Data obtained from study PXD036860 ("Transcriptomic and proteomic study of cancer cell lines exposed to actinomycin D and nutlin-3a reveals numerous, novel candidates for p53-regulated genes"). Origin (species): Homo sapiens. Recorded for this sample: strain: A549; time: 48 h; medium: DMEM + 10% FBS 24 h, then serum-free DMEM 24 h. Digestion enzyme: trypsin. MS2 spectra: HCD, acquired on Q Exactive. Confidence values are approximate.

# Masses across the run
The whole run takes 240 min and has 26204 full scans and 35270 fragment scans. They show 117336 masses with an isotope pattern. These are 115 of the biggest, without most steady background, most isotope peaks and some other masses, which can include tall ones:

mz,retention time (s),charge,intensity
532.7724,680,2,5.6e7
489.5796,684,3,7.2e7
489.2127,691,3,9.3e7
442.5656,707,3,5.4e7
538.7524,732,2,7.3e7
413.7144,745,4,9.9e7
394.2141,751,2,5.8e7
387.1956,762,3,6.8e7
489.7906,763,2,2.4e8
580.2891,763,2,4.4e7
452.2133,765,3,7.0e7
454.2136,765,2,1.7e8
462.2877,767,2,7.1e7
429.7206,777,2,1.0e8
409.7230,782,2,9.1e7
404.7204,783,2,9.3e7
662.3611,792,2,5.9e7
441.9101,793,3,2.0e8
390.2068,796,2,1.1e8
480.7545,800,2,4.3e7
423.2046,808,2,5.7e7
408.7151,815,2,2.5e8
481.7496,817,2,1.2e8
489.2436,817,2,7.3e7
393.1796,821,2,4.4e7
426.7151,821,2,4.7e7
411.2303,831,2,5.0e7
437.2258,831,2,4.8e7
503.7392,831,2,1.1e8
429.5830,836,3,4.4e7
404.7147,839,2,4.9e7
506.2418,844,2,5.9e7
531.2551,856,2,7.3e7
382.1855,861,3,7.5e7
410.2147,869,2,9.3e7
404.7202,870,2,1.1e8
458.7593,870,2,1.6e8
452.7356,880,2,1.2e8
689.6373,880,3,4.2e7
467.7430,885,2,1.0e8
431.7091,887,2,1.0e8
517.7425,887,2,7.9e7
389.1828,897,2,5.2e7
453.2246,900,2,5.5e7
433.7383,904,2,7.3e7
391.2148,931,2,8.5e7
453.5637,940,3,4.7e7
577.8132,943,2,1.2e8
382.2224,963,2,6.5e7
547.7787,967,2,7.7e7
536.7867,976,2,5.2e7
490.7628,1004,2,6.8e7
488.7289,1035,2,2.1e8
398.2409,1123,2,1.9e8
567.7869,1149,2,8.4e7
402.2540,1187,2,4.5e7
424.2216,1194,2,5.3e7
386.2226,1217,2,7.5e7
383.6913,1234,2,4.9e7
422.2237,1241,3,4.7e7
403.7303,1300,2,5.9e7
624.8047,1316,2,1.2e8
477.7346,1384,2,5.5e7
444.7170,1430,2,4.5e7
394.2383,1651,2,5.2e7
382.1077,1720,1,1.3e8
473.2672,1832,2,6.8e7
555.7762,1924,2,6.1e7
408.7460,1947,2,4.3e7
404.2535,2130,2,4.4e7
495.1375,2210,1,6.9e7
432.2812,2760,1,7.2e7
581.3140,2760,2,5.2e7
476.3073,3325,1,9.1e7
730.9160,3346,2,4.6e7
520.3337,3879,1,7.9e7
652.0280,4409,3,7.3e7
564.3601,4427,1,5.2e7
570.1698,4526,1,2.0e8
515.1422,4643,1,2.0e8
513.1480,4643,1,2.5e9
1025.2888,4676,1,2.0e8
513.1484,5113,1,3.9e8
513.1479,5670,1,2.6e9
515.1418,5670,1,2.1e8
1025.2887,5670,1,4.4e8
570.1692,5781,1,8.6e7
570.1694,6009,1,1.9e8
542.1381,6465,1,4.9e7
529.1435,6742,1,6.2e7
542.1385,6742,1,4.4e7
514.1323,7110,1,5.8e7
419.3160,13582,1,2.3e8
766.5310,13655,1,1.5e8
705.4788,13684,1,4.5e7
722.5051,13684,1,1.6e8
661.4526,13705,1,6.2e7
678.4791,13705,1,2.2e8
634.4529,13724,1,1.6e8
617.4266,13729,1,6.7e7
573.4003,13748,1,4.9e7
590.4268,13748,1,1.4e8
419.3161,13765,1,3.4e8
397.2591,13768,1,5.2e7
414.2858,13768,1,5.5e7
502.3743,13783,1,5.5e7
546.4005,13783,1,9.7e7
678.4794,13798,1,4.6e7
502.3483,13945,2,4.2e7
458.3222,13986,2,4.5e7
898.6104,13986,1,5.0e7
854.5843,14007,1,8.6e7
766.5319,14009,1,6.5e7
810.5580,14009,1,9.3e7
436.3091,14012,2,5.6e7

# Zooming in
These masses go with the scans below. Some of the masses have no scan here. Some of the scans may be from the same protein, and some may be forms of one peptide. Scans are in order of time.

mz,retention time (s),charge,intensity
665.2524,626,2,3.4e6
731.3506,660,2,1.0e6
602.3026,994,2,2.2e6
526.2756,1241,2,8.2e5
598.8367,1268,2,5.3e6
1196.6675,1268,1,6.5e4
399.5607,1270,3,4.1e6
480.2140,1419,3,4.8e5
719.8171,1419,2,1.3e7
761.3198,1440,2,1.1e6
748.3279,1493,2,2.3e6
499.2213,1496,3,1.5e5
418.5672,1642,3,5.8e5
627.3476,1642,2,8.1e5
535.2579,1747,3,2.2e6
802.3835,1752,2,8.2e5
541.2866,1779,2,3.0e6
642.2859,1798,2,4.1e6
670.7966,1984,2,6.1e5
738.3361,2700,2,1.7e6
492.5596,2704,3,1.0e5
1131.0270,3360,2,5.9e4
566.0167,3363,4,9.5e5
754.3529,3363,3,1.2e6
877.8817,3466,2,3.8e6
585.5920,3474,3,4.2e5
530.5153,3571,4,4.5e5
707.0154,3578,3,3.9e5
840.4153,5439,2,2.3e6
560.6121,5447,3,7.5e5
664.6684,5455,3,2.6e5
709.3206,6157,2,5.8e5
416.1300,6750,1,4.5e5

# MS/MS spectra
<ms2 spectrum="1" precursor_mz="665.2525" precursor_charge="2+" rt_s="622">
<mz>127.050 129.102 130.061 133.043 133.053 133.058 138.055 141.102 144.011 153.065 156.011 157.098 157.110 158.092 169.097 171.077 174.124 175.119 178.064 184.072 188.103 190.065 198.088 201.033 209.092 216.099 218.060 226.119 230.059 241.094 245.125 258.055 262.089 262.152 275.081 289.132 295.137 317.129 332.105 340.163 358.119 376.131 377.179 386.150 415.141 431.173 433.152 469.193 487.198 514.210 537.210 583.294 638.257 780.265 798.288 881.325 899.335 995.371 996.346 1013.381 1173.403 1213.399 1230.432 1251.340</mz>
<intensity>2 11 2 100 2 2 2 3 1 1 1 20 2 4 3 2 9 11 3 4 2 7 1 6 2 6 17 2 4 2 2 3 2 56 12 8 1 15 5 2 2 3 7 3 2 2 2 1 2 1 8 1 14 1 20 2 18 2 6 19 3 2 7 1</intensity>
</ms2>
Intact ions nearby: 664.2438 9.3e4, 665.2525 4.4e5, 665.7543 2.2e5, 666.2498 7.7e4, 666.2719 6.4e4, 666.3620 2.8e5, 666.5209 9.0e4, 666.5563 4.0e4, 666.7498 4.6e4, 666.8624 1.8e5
Fragment annotation:
175.119: y1
262.152: y2
377.179: y3
537.210: y4
638.257: y5
798.288: y6
899.335: y7
1013.381: y8
1173.403: y9
1230.432: y10
157.098: b2
317.129: b3
431.173: b4
157.110: y1-H2O
158.092: y1-NH3
245.125: y2-NH3
881.325: y7-H2O
995.371: y8-H2O
996.346: y8-NH3
1213.399: y10-NH3
514.210: b5-H2O
129.102: a2
289.132: a3
188.103: NT-CO internal
190.065: GC(+57.02)-CO internal
198.088: NT-H2O internal
216.099: NT internal
218.060: GC(+57.02) internal
275.081: C(+57.02)N internal
332.105: GC(+57.02)N internal
358.119: C(+57.02)NT-H2O internal
376.131: C(+57.02)NT internal
433.152: GC(+57.02)NT internal
133.043: C(cam) immonium
Candidate sequences: {"VGC(+57.02)NTC(+57.02)TC(+57.02)DSR": 0.99}
Source protein: Mucin-5AC (MUC5AC, P98088)

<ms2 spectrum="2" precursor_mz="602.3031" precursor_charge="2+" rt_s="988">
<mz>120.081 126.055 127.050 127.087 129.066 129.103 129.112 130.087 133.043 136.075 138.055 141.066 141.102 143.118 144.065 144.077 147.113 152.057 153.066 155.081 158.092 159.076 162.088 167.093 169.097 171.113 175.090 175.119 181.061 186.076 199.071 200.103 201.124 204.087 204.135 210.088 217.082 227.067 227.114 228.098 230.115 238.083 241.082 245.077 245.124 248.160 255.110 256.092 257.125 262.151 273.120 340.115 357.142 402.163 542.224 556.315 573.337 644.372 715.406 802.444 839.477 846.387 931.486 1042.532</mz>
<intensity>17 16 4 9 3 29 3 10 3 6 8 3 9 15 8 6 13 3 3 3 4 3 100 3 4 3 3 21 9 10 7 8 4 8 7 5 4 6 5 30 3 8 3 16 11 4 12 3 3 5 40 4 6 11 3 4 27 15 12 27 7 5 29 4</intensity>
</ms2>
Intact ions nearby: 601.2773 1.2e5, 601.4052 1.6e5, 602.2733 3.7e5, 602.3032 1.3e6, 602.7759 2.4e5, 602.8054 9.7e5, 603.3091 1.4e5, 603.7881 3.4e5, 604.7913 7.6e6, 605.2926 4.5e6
Fragment annotation:
175.119: y1
262.151: y2
573.337: y5
644.372: y6
715.406: y7
802.444: y8
931.486: y9
273.120: b2
402.163: b3
158.092: y1-NH3
556.315: y5-NH3
255.110: b2-H2O
256.092: b2-NH3
542.224: b5-H2O
245.124: a2
230.115: SAA internal
129.112: R immonium
Candidate sequences: {"(+57.02)-SQESAAPTLSR": 0.75, "something unlisted": 0.25}
Source protein: Mucin-5AC (MUC5AC, P98088), if the peptide is right

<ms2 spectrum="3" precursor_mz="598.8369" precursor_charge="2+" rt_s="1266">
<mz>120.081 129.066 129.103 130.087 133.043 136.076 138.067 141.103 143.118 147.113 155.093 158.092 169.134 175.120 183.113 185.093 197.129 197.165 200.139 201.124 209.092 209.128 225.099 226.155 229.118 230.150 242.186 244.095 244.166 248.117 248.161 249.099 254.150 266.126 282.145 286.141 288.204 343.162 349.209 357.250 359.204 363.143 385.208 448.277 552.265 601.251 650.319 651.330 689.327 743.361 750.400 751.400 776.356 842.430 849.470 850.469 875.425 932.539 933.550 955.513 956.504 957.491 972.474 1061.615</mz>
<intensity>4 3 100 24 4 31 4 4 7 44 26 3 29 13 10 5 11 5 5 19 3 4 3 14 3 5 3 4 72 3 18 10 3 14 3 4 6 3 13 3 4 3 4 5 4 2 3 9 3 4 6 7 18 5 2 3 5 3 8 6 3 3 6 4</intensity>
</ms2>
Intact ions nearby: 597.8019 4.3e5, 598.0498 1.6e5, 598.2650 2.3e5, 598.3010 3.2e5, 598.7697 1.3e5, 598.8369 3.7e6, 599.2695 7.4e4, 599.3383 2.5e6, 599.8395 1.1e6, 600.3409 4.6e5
Fragment annotation:
147.113: y1
248.161: y2
349.209: y3
448.277: y4
266.126: b2
129.103: y1-H2O
130.087: y1-NH3
230.150: y2-H2O
248.117: b2-H2O
249.099: b2-NH3
363.143: b3-H2O
286.141: DGL internal
385.208: DGLV internal
Candidate sequences: {"HQDGLVVVTTK": 0.99}
Source protein: Mucin-5AC (MUC5AC, P98088)

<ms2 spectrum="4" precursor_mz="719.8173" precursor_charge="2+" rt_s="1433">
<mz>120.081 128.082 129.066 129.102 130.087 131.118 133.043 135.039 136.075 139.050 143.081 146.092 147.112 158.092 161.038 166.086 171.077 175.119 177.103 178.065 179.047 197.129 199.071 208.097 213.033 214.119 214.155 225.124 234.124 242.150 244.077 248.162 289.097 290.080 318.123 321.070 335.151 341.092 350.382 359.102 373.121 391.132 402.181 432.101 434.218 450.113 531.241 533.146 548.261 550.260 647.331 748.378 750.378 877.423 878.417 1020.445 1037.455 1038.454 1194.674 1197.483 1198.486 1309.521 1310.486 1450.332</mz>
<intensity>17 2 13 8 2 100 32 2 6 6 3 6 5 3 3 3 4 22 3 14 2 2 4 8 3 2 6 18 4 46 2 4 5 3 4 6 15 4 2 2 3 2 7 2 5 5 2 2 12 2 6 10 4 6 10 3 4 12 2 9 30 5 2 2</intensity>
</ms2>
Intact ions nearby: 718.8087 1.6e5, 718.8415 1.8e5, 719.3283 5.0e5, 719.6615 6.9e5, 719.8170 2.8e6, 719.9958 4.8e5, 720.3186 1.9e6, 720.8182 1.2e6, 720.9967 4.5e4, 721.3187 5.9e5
Fragment annotation:
175.119: y1
335.151: y2
434.218: y3
548.261: y4
647.331: y5
748.378: y6
877.423: y7
1037.455: y8
1197.483: y9
242.150: b2
402.181: b3
158.092: y1-NH3
318.123: y2-NH3
225.124: b2-NH3
214.155: a2
373.121: C(+57.02)ET-H2O internal
391.132: C(+57.02)ET internal
432.101: C(+57.02)C(+57.02)E-H2O internal
450.113: C(+57.02)C(+57.02)E internal
133.043: C(cam) immonium
Candidate sequences: {"IQC(+57.02)C(+57.02)ETVNVC(+57.02)R": 0.99}
Source protein: Mucin-5AC (MUC5AC, P98088)

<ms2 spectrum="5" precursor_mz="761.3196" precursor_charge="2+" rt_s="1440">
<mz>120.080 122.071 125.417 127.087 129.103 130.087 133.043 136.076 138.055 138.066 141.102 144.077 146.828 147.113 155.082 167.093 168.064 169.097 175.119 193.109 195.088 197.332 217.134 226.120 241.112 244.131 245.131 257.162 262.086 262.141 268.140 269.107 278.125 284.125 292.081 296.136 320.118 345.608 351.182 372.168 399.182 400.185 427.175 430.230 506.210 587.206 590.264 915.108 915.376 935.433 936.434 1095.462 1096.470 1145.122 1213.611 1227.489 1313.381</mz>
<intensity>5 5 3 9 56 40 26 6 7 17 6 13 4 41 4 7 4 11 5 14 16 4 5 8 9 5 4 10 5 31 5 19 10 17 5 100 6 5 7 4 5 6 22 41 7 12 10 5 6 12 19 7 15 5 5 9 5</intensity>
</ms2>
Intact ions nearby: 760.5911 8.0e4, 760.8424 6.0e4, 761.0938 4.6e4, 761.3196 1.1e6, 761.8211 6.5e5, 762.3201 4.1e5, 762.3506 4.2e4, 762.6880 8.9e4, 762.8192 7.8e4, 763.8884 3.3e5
Fragment annotation:
147.113: y1
262.141: y2
430.230: y4
590.264: y5
935.433: y8
1095.462: y9
296.136: b3
427.175: b4
587.206: b5
129.103: y1-H2O
130.087: y1-NH3
244.131: y2-H2O
278.125: b3-H2O
268.140: a3
399.182: a4
141.102: PA-CO internal
167.093: GH-CO internal
169.097: PA internal
195.088: GH internal
217.134: PF-CO internal
241.112: HM-CO internal
245.131: PF internal
262.086: TC(+57.02) internal
269.107: HM internal
284.125: PAD internal
292.081: MC(+57.02) internal
506.210: C(+57.02)PFT internal
120.080: F immonium
133.043: C(cam) immonium
Candidate sequences: {"TGHMC(+57.02)PFTC(+57.02)PADK": 0.99}
Source protein: Mucin-5AC (MUC5AC, P98088)

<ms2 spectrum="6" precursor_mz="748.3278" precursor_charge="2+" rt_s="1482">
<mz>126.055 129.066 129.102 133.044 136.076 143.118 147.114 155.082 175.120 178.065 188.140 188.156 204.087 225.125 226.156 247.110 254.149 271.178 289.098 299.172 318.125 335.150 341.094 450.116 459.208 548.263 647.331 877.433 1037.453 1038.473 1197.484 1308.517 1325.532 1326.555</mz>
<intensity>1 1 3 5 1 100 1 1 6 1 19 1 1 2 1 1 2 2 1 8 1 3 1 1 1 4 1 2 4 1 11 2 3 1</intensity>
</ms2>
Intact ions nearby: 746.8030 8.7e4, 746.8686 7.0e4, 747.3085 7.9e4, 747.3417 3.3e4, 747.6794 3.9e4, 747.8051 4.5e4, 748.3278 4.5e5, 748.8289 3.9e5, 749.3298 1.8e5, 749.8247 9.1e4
Compared with scan 4, the neutral mass is about 57.02 Da heavier. Shared peaks include that scan's y1, y2, y4, y5, y8 and y9. Shifted by that mass: scan 4's b2 to 299.172, b3 to 459.208.
Fragment annotation:
175.120: y1
335.150: y2
548.263: y4
647.331: y5
1037.453: y8
1197.484: y9
1325.532: y10
299.172: b2
459.208: b3
318.125: y2-NH3
1308.517: y10-NH3
143.118: a1
271.178: a2
289.098: QC(+57.02) internal
450.116: C(+57.02)C(+57.02)E internal
133.044: C(cam) immonium
Candidate sequences: {"(+57.02)-IQC(+57.02)C(+57.02)ETVNVC(+57.02)R": 0.90}
Source protein: Mucin-5AC (MUC5AC, P98088)

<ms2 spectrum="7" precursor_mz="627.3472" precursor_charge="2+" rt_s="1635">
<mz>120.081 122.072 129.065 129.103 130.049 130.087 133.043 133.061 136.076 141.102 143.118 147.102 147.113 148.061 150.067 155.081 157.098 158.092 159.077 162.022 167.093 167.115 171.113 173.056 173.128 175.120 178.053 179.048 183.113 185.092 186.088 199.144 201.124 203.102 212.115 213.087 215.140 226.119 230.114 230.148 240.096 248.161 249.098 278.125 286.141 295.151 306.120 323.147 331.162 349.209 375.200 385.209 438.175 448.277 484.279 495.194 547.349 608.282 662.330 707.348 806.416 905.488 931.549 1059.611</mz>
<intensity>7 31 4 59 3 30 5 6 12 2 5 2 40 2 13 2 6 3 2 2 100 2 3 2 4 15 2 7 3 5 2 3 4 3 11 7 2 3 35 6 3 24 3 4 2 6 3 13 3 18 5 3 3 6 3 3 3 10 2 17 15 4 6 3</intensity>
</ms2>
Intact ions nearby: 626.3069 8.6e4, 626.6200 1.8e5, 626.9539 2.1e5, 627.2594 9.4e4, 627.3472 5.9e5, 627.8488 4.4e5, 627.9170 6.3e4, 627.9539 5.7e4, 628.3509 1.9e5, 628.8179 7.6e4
Against scan 3, the neutral mass is about 57.02 Da heavier. The peaks in common include scan 3's y1, y2, y3 and y4. Shifted by that mass: that scan's b2 to 323.147.
Fragment annotation:
147.113: y1
248.161: y2
349.209: y3
448.277: y4
547.349: y5
931.549: y9
1059.611: y10
323.147: b2
438.175: b3
495.194: b4
608.282: b5
707.348: b6
806.416: b7
905.488: b8
129.103: y1-H2O
130.087: y1-NH3
230.148: y2-H2O
306.120: b2-NH3
167.093: a1
295.151: a2
143.118: GL-CO internal
171.113: GL internal
173.056: DG internal
173.128: VT-CO internal
183.113: VT-H2O internal
185.092: TT-H2O internal
199.144: VV internal
201.124: VT internal
203.102: TT internal
286.141: DGL internal
385.209: DGLV internal
Candidate sequences: {"(+57.02)-HQDGLVVVTTK": 0.85, "something unlisted": 0.15}
Source protein: Mucin-5AC (MUC5AC, P98088)

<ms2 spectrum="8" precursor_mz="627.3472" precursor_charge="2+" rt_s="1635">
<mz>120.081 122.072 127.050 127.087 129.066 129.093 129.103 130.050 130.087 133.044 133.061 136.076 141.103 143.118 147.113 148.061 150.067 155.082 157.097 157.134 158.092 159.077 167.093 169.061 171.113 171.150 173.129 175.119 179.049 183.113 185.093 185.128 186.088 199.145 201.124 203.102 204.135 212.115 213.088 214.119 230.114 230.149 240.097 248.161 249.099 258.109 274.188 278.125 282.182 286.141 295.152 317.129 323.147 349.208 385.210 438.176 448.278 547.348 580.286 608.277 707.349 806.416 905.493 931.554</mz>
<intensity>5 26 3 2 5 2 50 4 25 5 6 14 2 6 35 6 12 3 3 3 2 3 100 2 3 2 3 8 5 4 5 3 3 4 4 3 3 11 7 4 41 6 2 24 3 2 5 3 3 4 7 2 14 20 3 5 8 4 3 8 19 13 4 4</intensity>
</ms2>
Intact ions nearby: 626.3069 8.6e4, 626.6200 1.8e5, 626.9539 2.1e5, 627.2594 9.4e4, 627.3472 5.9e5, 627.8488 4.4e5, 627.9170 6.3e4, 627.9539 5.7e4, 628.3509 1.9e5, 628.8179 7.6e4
The same precursor as scan 7 and at about the same time. Shared peaks include that scan's b7, b8, y1, y2, y3, y4, y5 and y9.
Fragment annotation:
147.113: y1
248.161: y2
349.208: y3
448.278: y4
547.348: y5
931.554: y9
323.147: b2
438.176: b3
608.277: b5
707.349: b6
806.416: b7
905.493: b8
129.103: y1-H2O
130.087: y1-NH3
230.149: y2-H2O
167.093: a1
295.152: a2
580.286: a5
143.118: GL-CO internal
171.113: GL internal
171.150: VV-CO internal
173.129: VT-CO internal
183.113: VT-H2O internal
185.093: TT-H2O internal
199.145: VV internal
201.124: VT internal
203.102: TT internal
286.141: DGL internal
385.210: DGLV internal
Candidate sequences: {"(+57.02)-HQDGLVVVTTK": 0.70, "something unlisted": 0.30}
Source protein: Mucin-5AC (MUC5AC, P98088), if the peptide is right

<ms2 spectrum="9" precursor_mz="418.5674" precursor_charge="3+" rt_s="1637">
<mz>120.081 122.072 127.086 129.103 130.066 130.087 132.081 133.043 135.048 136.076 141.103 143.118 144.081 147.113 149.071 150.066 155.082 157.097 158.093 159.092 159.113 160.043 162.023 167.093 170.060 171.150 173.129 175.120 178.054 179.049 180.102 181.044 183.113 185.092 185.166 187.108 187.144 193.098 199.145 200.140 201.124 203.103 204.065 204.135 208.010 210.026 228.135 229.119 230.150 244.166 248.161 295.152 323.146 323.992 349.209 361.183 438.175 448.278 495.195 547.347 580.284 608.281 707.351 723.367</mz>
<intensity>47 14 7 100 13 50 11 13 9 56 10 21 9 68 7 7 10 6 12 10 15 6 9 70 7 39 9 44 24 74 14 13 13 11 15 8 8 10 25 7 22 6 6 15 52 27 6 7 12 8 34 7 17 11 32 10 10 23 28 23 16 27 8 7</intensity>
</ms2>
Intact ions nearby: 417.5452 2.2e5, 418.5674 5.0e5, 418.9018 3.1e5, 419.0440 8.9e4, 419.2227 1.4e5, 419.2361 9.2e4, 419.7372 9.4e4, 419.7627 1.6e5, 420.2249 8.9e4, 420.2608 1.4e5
Fragment annotation:
147.113: y1
248.161: y2
349.209: y3
448.278: y4
547.347: y5
323.146: b2
438.175: b3
495.195: b4
608.281: b5
707.351: b6
129.103: y1-H2O
130.087: y1-NH3
230.150: y2-H2O
167.093: a1
295.152: a2
580.284: a5
Candidate sequences: {"(+57.02)-HQDGLVVVTTK": 0.45, "H(+57.02)QDGLVVVTTK": 0.25, "something unlisted": 0.30}
The fragments leave the site open.
Source protein: Mucin-5AC (MUC5AC, P98088), if the peptide is right

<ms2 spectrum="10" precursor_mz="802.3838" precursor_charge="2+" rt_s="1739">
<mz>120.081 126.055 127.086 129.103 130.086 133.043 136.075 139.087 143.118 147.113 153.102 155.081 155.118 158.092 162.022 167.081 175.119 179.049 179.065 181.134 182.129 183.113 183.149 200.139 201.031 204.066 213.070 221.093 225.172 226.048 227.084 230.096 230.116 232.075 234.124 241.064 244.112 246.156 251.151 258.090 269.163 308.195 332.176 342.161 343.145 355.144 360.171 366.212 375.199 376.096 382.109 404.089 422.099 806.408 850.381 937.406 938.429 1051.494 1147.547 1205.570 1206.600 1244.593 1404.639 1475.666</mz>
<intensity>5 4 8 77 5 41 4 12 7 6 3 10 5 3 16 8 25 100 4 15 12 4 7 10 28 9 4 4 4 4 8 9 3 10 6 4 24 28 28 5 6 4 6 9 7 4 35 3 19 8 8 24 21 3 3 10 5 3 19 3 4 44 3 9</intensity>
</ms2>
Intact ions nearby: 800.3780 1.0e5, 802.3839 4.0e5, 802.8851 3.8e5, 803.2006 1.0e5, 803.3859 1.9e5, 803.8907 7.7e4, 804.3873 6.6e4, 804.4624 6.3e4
Fragment annotation:
175.119: y1
246.156: y2
375.199: y3
850.381: y7
937.406: y8
1147.547: y10
1244.593: y11
1404.639: y12
1475.666: y13
200.139: b2
360.171: b3
158.092: y1-NH3
182.129: b2-H2O
183.113: b2-NH3
342.161: b3-H2O
343.145: b3-NH3
332.176: a3
308.195: PPL internal
355.144: C(+57.02)PP internal
133.043: C(cam) immonium
Candidate sequences: {"KAC(+57.02)PPLSC(+57.02)SLDEAR": 0.99}
Source protein: Mucin-5AC (MUC5AC, P98088)

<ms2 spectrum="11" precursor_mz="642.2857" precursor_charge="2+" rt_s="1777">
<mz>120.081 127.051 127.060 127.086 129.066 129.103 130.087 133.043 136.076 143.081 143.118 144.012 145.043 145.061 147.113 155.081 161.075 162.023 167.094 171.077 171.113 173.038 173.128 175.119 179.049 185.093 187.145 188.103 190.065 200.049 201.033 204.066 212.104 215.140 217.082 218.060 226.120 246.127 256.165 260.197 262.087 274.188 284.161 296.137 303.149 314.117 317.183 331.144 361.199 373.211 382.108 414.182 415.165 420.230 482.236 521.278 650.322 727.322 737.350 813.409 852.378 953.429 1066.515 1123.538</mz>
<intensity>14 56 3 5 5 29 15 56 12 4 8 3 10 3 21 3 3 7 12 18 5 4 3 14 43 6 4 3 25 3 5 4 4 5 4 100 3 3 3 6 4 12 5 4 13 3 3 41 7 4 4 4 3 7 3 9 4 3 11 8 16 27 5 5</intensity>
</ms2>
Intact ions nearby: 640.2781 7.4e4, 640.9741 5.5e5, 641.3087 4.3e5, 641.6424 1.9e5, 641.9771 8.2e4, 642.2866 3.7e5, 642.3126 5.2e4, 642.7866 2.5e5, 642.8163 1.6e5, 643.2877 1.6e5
Fragment annotation:
147.113: y1
260.197: y2
420.230: y3
521.278: y4
650.322: y5
737.350: y6
852.378: y7
953.429: y8
1066.515: y9
1123.538: y10
218.060: b2
331.144: b3
129.103: y1-H2O
130.087: y1-NH3
200.049: b2-H2O
414.182: b4-H2O
133.043: a1
190.065: a2
303.149: a3
143.118: GL-CO internal
171.113: GL internal
187.145: LT-CO internal
215.140: LT internal
217.082: TD internal
262.087: TC(+57.02) internal
Candidate sequences: {"C(+57.02)GLTDSETC(+57.02)LK": 0.99}
Source protein: Mucin-5AC (MUC5AC, P98088)

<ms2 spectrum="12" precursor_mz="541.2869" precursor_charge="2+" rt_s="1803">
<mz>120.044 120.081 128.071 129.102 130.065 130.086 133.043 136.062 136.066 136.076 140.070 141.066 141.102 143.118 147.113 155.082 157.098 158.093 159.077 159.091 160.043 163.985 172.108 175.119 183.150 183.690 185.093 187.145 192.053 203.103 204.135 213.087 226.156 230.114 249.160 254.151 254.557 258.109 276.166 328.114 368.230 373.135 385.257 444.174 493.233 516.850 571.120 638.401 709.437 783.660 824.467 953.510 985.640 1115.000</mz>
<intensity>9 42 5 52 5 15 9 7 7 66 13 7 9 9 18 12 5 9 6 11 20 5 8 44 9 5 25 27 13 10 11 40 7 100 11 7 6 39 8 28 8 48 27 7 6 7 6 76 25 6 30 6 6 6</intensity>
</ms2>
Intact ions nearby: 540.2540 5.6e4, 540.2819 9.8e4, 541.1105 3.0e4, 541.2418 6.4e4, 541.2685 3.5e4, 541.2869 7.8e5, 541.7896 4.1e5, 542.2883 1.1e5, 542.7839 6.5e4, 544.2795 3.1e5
Fragment annotation:
175.119: y1
385.257: y3
638.401: y6
709.437: y7
824.467: y8
953.510: y9
258.109: b2
373.135: b3
444.174: b4
158.093: y1-NH3
368.230: y3-NH3
230.114: a2
129.102: GV-CO internal
155.082: PG internal
157.098: GV internal
254.151: PGV internal
Candidate sequences: {"(+57.02)-AEDAPGVPLR": 0.85, "something unlisted": 0.15}
Source protein: Mucin-5AC (MUC5AC, P98088)

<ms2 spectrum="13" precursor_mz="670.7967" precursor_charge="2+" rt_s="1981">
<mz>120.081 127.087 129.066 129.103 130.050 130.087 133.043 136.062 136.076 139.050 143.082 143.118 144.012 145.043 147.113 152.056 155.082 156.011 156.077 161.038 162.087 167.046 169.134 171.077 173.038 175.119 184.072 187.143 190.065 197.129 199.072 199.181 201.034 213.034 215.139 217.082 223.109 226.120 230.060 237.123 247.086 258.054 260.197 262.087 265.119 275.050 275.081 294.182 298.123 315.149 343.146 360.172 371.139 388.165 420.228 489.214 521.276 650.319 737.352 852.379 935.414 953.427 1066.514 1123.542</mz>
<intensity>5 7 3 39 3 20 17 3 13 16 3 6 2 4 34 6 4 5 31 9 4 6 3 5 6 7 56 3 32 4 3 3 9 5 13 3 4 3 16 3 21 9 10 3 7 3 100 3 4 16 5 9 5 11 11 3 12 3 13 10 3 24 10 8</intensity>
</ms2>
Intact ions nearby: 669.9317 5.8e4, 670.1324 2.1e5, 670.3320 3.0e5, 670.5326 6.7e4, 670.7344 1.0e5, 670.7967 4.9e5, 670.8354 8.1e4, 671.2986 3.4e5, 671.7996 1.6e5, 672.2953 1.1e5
Compared with scan 11, the neutral mass is about 57.02 Da heavier. The peaks in common include that scan's y3, y4, y5, y6, y7, y8, y9 and y10. Moved by the same mass: that scan's b2 to 275.081, b3 to 388.165.
Fragment annotation:
147.113: y1
260.197: y2
420.228: y3
521.276: y4
650.319: y5
737.352: y6
852.379: y7
953.427: y8
1066.514: y9
1123.542: y10
275.081: b2
388.165: b3
489.214: b4
129.103: y1-H2O
130.087: y1-NH3
935.414: y8-H2O
190.065: a1
247.086: a2
360.172: a3
187.143: LT-CO internal
197.129: LT-H2O internal
199.072: TD-H2O internal
215.139: LT internal
217.082: TD internal
262.087: TC(+57.02) internal
133.043: C(cam) immonium
Candidate sequences: {"(+57.02)-C(+57.02)GLTDSETC(+57.02)LK": 0.65, "something unlisted": 0.35}
Source protein: Mucin-5AC (MUC5AC, P98088), if the peptide is right

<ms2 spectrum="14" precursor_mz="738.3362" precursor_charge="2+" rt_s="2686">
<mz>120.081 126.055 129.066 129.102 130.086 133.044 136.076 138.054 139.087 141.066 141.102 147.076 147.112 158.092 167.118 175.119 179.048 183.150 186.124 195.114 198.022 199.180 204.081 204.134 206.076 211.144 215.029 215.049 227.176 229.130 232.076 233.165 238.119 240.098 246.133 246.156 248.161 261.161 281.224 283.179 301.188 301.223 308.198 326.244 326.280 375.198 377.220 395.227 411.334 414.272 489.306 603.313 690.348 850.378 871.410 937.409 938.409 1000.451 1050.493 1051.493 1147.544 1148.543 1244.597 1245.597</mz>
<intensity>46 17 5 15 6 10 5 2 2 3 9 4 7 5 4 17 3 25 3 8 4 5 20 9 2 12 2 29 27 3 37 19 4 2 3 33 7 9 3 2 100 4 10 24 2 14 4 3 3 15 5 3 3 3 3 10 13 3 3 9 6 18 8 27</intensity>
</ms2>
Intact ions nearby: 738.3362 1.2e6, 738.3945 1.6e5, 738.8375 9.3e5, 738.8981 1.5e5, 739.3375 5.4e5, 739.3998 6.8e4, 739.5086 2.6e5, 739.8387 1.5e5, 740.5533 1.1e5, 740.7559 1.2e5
Against scan 10, the neutral mass is about 128.10 Da lighter. The peaks in common include that scan's y1, y2, y3, y7, y8, y10 and y11. Moved by the same mass: that scan's b3 to 232.076 (b2 here).
Fragment annotation:
175.119: y1
246.156: y2
375.198: y3
603.313: y5
690.348: y6
850.378: y7
937.409: y8
1050.493: y9
1147.544: y10
1244.597: y11
232.076: b2
158.092: y1-NH3
229.130: y2-NH3
204.081: a2
308.198: PPL internal
395.227: PPLS internal
133.044: C(cam) immonium
Candidate sequences: {"AC(+57.02)PPLSC(+57.02)SLDEAR": 0.99}
Source protein: Mucin-5AC (MUC5AC, P98088)

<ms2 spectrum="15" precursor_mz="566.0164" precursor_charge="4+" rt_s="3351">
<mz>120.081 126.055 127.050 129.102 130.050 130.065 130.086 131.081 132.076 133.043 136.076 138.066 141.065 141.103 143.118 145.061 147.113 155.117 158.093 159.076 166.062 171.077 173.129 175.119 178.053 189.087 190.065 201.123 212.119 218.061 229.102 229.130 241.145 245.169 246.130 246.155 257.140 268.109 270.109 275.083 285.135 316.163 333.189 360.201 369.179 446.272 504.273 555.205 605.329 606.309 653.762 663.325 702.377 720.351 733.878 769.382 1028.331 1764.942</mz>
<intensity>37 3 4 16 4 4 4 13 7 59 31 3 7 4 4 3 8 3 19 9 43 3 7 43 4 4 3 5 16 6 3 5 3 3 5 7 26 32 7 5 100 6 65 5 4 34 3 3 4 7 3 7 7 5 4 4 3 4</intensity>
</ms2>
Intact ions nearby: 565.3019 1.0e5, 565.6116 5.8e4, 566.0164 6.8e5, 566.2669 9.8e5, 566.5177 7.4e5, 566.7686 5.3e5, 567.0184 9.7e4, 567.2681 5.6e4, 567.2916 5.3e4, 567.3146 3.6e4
Fragment annotation:
175.119: y1
246.155: y2
333.189: y3
446.272: y4
606.309: y5
663.325: y6
720.351: y7
285.135: b2
158.093: y1-NH3
229.130: y2-NH3
316.163: y3-NH3
257.140: a2
131.081: GT-CO internal
141.065: GT-H2O internal
159.076: GT internal
173.129: IS-CO internal
190.065: GC(+57.02)-CO internal
201.123: IS internal
218.061: GC(+57.02) internal
270.109: PGD internal
275.083: GGC(+57.02) internal
369.179: PGDV internal
120.081: F immonium
133.043: C(cam) immonium
136.076: Y immonium
Candidate sequences: {"FHPGDVIYHTTDGTGGC(+57.02)ISAR": 0.90}
Source protein: Mucin-5AC (MUC5AC, P98088)

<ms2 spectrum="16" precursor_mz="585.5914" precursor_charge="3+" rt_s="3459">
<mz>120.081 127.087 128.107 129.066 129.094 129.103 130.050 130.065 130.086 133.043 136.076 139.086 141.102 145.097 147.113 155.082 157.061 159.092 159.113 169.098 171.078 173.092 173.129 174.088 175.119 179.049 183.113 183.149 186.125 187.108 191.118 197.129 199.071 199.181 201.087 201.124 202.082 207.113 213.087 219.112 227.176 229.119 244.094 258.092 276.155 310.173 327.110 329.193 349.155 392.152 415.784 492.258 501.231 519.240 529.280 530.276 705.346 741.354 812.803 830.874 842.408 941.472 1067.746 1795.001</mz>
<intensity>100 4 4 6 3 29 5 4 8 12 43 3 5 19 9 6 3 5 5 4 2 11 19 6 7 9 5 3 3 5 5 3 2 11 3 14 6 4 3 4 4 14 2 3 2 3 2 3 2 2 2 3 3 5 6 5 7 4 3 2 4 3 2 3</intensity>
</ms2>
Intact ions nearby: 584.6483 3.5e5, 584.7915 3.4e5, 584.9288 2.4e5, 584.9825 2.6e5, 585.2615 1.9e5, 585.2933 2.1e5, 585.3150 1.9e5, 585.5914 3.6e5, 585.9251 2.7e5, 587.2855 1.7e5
Fragment annotation:
147.113: y1
276.155: y2
519.240: y4
705.346: y6
202.082: b2
349.155: b3
129.103: y1-H2O
130.086: y1-NH3
501.231: y4-H2O
174.088: a2
120.081: F immonium
133.043: C(cam) immonium
Candidate sequences: {"NSFEDPC(+57.02)SLSVENEK": 0.90}
Source protein: Mucin-5AC (MUC5AC, P98088)

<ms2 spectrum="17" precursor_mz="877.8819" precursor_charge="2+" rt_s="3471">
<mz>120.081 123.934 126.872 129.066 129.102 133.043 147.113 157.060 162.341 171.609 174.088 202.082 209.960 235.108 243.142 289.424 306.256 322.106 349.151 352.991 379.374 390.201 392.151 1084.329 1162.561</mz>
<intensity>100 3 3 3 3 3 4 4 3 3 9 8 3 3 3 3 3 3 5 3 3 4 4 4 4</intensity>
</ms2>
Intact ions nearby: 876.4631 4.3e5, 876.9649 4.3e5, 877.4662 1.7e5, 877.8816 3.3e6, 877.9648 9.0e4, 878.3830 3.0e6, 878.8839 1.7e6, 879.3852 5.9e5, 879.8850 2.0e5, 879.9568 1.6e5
The same neutral mass as scan 16, at another charge and at about the same time. Shared peaks include scan 16's b2, b3 and y1.
Fragment annotation:
147.113: y1
390.201: y3
202.082: b2
349.151: b3
129.102: y1-H2O
174.088: a2
235.108: SF internal
120.081: F immonium
133.043: C(cam) immonium
Candidate sequences: {"NSFEDPC(+57.02)SLSVENEK": 0.90}
Source protein: Mucin-5AC (MUC5AC, P98088)

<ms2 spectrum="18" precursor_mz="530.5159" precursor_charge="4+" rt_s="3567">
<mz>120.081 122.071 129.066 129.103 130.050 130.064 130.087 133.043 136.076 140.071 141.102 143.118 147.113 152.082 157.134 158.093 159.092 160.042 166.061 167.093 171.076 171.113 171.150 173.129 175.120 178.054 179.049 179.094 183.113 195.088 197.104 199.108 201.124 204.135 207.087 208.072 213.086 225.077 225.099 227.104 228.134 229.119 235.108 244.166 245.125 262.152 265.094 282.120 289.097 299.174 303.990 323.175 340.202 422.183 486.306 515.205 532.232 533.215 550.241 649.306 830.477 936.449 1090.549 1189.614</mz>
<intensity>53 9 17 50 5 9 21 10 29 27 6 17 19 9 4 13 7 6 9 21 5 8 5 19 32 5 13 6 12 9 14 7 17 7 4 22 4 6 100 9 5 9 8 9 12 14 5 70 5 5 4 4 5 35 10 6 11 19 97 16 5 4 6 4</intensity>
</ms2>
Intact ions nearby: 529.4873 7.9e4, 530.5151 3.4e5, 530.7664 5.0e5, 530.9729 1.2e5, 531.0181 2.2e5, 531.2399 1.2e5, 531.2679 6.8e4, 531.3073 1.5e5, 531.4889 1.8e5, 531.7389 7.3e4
Fragment annotation: -
Candidate sequences: none found

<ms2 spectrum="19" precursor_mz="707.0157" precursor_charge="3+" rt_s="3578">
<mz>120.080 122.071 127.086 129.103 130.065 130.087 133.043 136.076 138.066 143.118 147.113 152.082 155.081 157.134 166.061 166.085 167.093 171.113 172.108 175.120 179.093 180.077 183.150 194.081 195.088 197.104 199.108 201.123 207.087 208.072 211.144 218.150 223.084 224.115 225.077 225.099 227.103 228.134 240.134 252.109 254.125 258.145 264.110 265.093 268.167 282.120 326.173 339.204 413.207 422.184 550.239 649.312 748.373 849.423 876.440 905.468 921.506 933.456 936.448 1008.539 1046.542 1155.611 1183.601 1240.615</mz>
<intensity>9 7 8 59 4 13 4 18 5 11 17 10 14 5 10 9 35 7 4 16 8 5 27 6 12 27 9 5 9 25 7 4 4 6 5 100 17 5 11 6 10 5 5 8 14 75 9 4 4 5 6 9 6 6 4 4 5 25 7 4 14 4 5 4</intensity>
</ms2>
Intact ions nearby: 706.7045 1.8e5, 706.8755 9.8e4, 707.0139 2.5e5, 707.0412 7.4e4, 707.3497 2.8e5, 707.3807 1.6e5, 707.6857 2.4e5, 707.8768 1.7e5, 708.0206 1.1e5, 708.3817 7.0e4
Fragment annotation:
175.120: y1
422.184: y3
550.239: y4
649.312: y5
748.373: y6
876.440: y7
933.456: y8
1046.542: y9
1183.601: y10
282.120: b2
936.448: b8
849.423: b15++
264.110: b2-H2O
254.125: a2
326.173: PEV internal
413.207: PEVS internal
133.043: C(cam) immonium
Candidate sequences: {"(+57.02)-SHPEVSIEHLGQVVQC(+57.02)SR": 0.35, "SH(+57.02)PEVSIEHLGQVVQC(+57.02)SR": 0.15, "SHPEVSIE(+57.02)HLGQVVQC(+57.02)SR": 0.05, "SHPE(+57.02)VSIEHLGQVVQC(+57.02)SR": 0.05, "something unlisted": 0.40}
The fragments leave the site open.
Source protein: Mucin-5AC (MUC5AC, P98088), if the peptide is right

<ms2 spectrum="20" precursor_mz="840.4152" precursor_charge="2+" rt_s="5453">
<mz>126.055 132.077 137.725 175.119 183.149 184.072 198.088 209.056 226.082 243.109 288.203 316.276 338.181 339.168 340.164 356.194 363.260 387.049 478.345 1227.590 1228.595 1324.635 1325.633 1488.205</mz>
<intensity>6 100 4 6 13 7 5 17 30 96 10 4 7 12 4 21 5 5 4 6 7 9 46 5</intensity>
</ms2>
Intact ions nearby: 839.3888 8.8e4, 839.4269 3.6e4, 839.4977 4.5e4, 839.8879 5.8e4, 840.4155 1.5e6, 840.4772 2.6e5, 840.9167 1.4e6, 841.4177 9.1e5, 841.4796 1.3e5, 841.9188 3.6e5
Fragment annotation:
175.119: y1
288.203: y2
1227.590: y9
1324.635: y10
243.109: b2
356.194: b3
226.082: b2-NH3
338.181: b3-H2O
339.168: b3-NH3
1228.595: y9 isotope
Candidate sequences: {"NQLPPIC(+57.02)YNYEIR": 0.90}
Source protein: Mucin-5AC (MUC5AC, P98088)

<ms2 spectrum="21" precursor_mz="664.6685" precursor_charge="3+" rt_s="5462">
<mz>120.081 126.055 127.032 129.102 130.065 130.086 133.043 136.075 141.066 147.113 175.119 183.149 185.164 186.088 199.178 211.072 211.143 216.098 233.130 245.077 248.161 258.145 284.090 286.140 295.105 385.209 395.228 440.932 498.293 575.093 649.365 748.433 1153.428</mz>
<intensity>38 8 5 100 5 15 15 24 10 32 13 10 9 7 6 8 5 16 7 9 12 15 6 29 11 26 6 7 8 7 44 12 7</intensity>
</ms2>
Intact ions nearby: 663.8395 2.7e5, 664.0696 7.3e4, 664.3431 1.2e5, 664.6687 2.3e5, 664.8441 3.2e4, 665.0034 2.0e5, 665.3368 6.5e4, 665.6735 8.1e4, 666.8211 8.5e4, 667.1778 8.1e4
Fragment annotation:
175.119: y1
649.365: y5
748.433: y6
286.140: b2
385.209: b3
498.293: b4
129.102: a1
258.145: a2
216.098: SQ internal
245.077: DE internal
136.075: Y immonium
Candidate sequences: {"(+57.02)-VEVIGTDESQEVPYTIR": 0.35, "something unlisted": 0.65}
Source protein: Mucin-5AC (MUC5AC, P98088), if the peptide is right

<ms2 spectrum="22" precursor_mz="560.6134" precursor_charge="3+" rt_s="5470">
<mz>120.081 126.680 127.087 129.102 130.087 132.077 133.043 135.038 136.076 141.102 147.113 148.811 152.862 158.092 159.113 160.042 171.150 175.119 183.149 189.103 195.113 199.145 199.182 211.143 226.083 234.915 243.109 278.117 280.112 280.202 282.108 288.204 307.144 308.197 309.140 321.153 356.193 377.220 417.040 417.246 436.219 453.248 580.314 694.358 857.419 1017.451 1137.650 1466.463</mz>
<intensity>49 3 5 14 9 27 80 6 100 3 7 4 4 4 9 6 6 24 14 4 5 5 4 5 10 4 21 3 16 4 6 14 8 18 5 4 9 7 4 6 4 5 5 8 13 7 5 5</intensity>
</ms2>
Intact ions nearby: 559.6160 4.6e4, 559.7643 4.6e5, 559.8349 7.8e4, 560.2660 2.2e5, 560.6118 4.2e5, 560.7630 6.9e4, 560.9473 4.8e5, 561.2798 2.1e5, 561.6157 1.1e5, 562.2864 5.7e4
Same neutral mass as scan 20, in a different charge state and at about the same time. Shared peaks include scan 20's b2, b3, y1 and y2.
Fragment annotation:
175.119: y1
288.204: y2
417.246: y3
580.314: y4
694.358: y5
857.419: y6
1017.451: y7
243.109: b2
356.193: b3
453.248: b4
158.092: y1-NH3
226.083: b2-NH3
436.219: b4-NH3
308.197: LPP internal
133.043: C(cam) immonium
136.076: Y immonium
Candidate sequences: {"NQLPPIC(+57.02)YNYEIR": 0.99}
Source protein: Mucin-5AC (MUC5AC, P98088)

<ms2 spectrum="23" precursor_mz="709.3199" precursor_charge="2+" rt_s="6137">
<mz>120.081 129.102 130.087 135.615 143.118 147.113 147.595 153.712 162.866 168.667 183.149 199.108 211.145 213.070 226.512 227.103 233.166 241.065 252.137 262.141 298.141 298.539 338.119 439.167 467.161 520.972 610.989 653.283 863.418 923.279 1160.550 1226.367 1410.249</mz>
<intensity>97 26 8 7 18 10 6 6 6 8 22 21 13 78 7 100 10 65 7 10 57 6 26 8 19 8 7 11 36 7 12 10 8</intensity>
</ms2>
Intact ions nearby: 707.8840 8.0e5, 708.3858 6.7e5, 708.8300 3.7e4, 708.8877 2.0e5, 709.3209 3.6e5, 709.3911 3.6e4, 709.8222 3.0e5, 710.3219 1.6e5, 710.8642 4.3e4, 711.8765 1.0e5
Fragment annotation:
147.113: y1
262.141: y2
653.283: y5
863.418: y7
1160.550: y10
129.102: y1-H2O
130.087: y1-NH3
298.141: PEA internal
120.081: F immonium
Candidate sequences: {"C(+57.02)PPEAPIFDEDK": 0.90}
Source protein: Mucin-5AC (MUC5AC, P98088)

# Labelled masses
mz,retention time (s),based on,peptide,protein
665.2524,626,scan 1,VGC(+57.02)NTC(+57.02)TC(+57.02)DSR,MUC5AC
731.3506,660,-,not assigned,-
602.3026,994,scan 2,(+57.02)-SQESAAPTLSR (uncertain),"MUC5AC, if the peptide is right"
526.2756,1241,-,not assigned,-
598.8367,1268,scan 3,HQDGLVVVTTK,MUC5AC
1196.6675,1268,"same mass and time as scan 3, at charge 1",HQDGLVVVTTK,MUC5AC
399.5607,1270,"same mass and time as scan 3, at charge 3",HQDGLVVVTTK,MUC5AC
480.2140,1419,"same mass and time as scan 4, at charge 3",IQC(+57.02)C(+57.02)ETVNVC(+57.02)R,MUC5AC
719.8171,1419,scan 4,IQC(+57.02)C(+57.02)ETVNVC(+57.02)R,MUC5AC
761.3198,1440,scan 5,TGHMC(+57.02)PFTC(+57.02)PADK,MUC5AC
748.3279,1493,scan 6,(+57.02)-IQC(+57.02)C(+57.02)ETVNVC(+57.02)R,MUC5AC
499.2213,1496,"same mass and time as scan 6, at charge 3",(+57.02)-IQC(+57.02)C(+57.02)ETVNVC(+57.02)R,MUC5AC
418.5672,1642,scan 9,(+57.02)-HQDGLVVVTTK (only a guess),"MUC5AC, if the peptide is right"
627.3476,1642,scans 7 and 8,(+57.02)-HQDGLVVVTTK,MUC5AC
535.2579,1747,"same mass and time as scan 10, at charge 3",KAC(+57.02)PPLSC(+57.02)SLDEAR,MUC5AC
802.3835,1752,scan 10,KAC(+57.02)PPLSC(+57.02)SLDEAR,MUC5AC
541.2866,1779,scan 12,(+57.02)-AEDAPGVPLR,MUC5AC
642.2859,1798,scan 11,C(+57.02)GLTDSETC(+57.02)LK,MUC5AC
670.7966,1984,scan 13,(+57.02)-C(+57.02)GLTDSETC(+57.02)LK (uncertain),"MUC5AC, if the peptide is right"
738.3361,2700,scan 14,AC(+57.02)PPLSC(+57.02)SLDEAR,MUC5AC
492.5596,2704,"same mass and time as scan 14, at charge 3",AC(+57.02)PPLSC(+57.02)SLDEAR,MUC5AC
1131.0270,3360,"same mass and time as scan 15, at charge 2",FHPGDVIYHTTDGTGGC(+57.02)ISAR,MUC5AC
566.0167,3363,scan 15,FHPGDVIYHTTDGTGGC(+57.02)ISAR,MUC5AC
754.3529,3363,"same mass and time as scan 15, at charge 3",FHPGDVIYHTTDGTGGC(+57.02)ISAR,MUC5AC
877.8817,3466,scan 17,NSFEDPC(+57.02)SLSVENEK,MUC5AC
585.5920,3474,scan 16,NSFEDPC(+57.02)SLSVENEK,MUC5AC
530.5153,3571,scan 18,not assigned,-
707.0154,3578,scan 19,(+57.02)-SHPEVSIEHLGQVVQC(+57.02)SR (only a guess),"MUC5AC, if the peptide is right"
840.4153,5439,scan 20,NQLPPIC(+57.02)YNYEIR,MUC5AC
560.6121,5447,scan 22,NQLPPIC(+57.02)YNYEIR,MUC5AC
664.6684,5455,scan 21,(+57.02)-VEVIGTDESQEVPYTIR (only a guess),"MUC5AC, if the peptide is right"
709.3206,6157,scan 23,C(+57.02)PPEAPIFDEDK,MUC5AC
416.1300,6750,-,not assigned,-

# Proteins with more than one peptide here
- Scans 1, 3, 4, 5, 6, 7, 10, 11, 12, 14, 15, 16, 17, 20, 22 and 23: 12 peptides of Mucin-5AC (MUC5AC, P98088). These scans cover residues 478-488, 611-625, 880-890, 1210-1221, 1284-1304, 1431-1440, 1655-1678, 5208-5220 and 5485-5509 of its 5654 residues. Scans 2, 8, 9, 13, 19 and 21 may belong here too.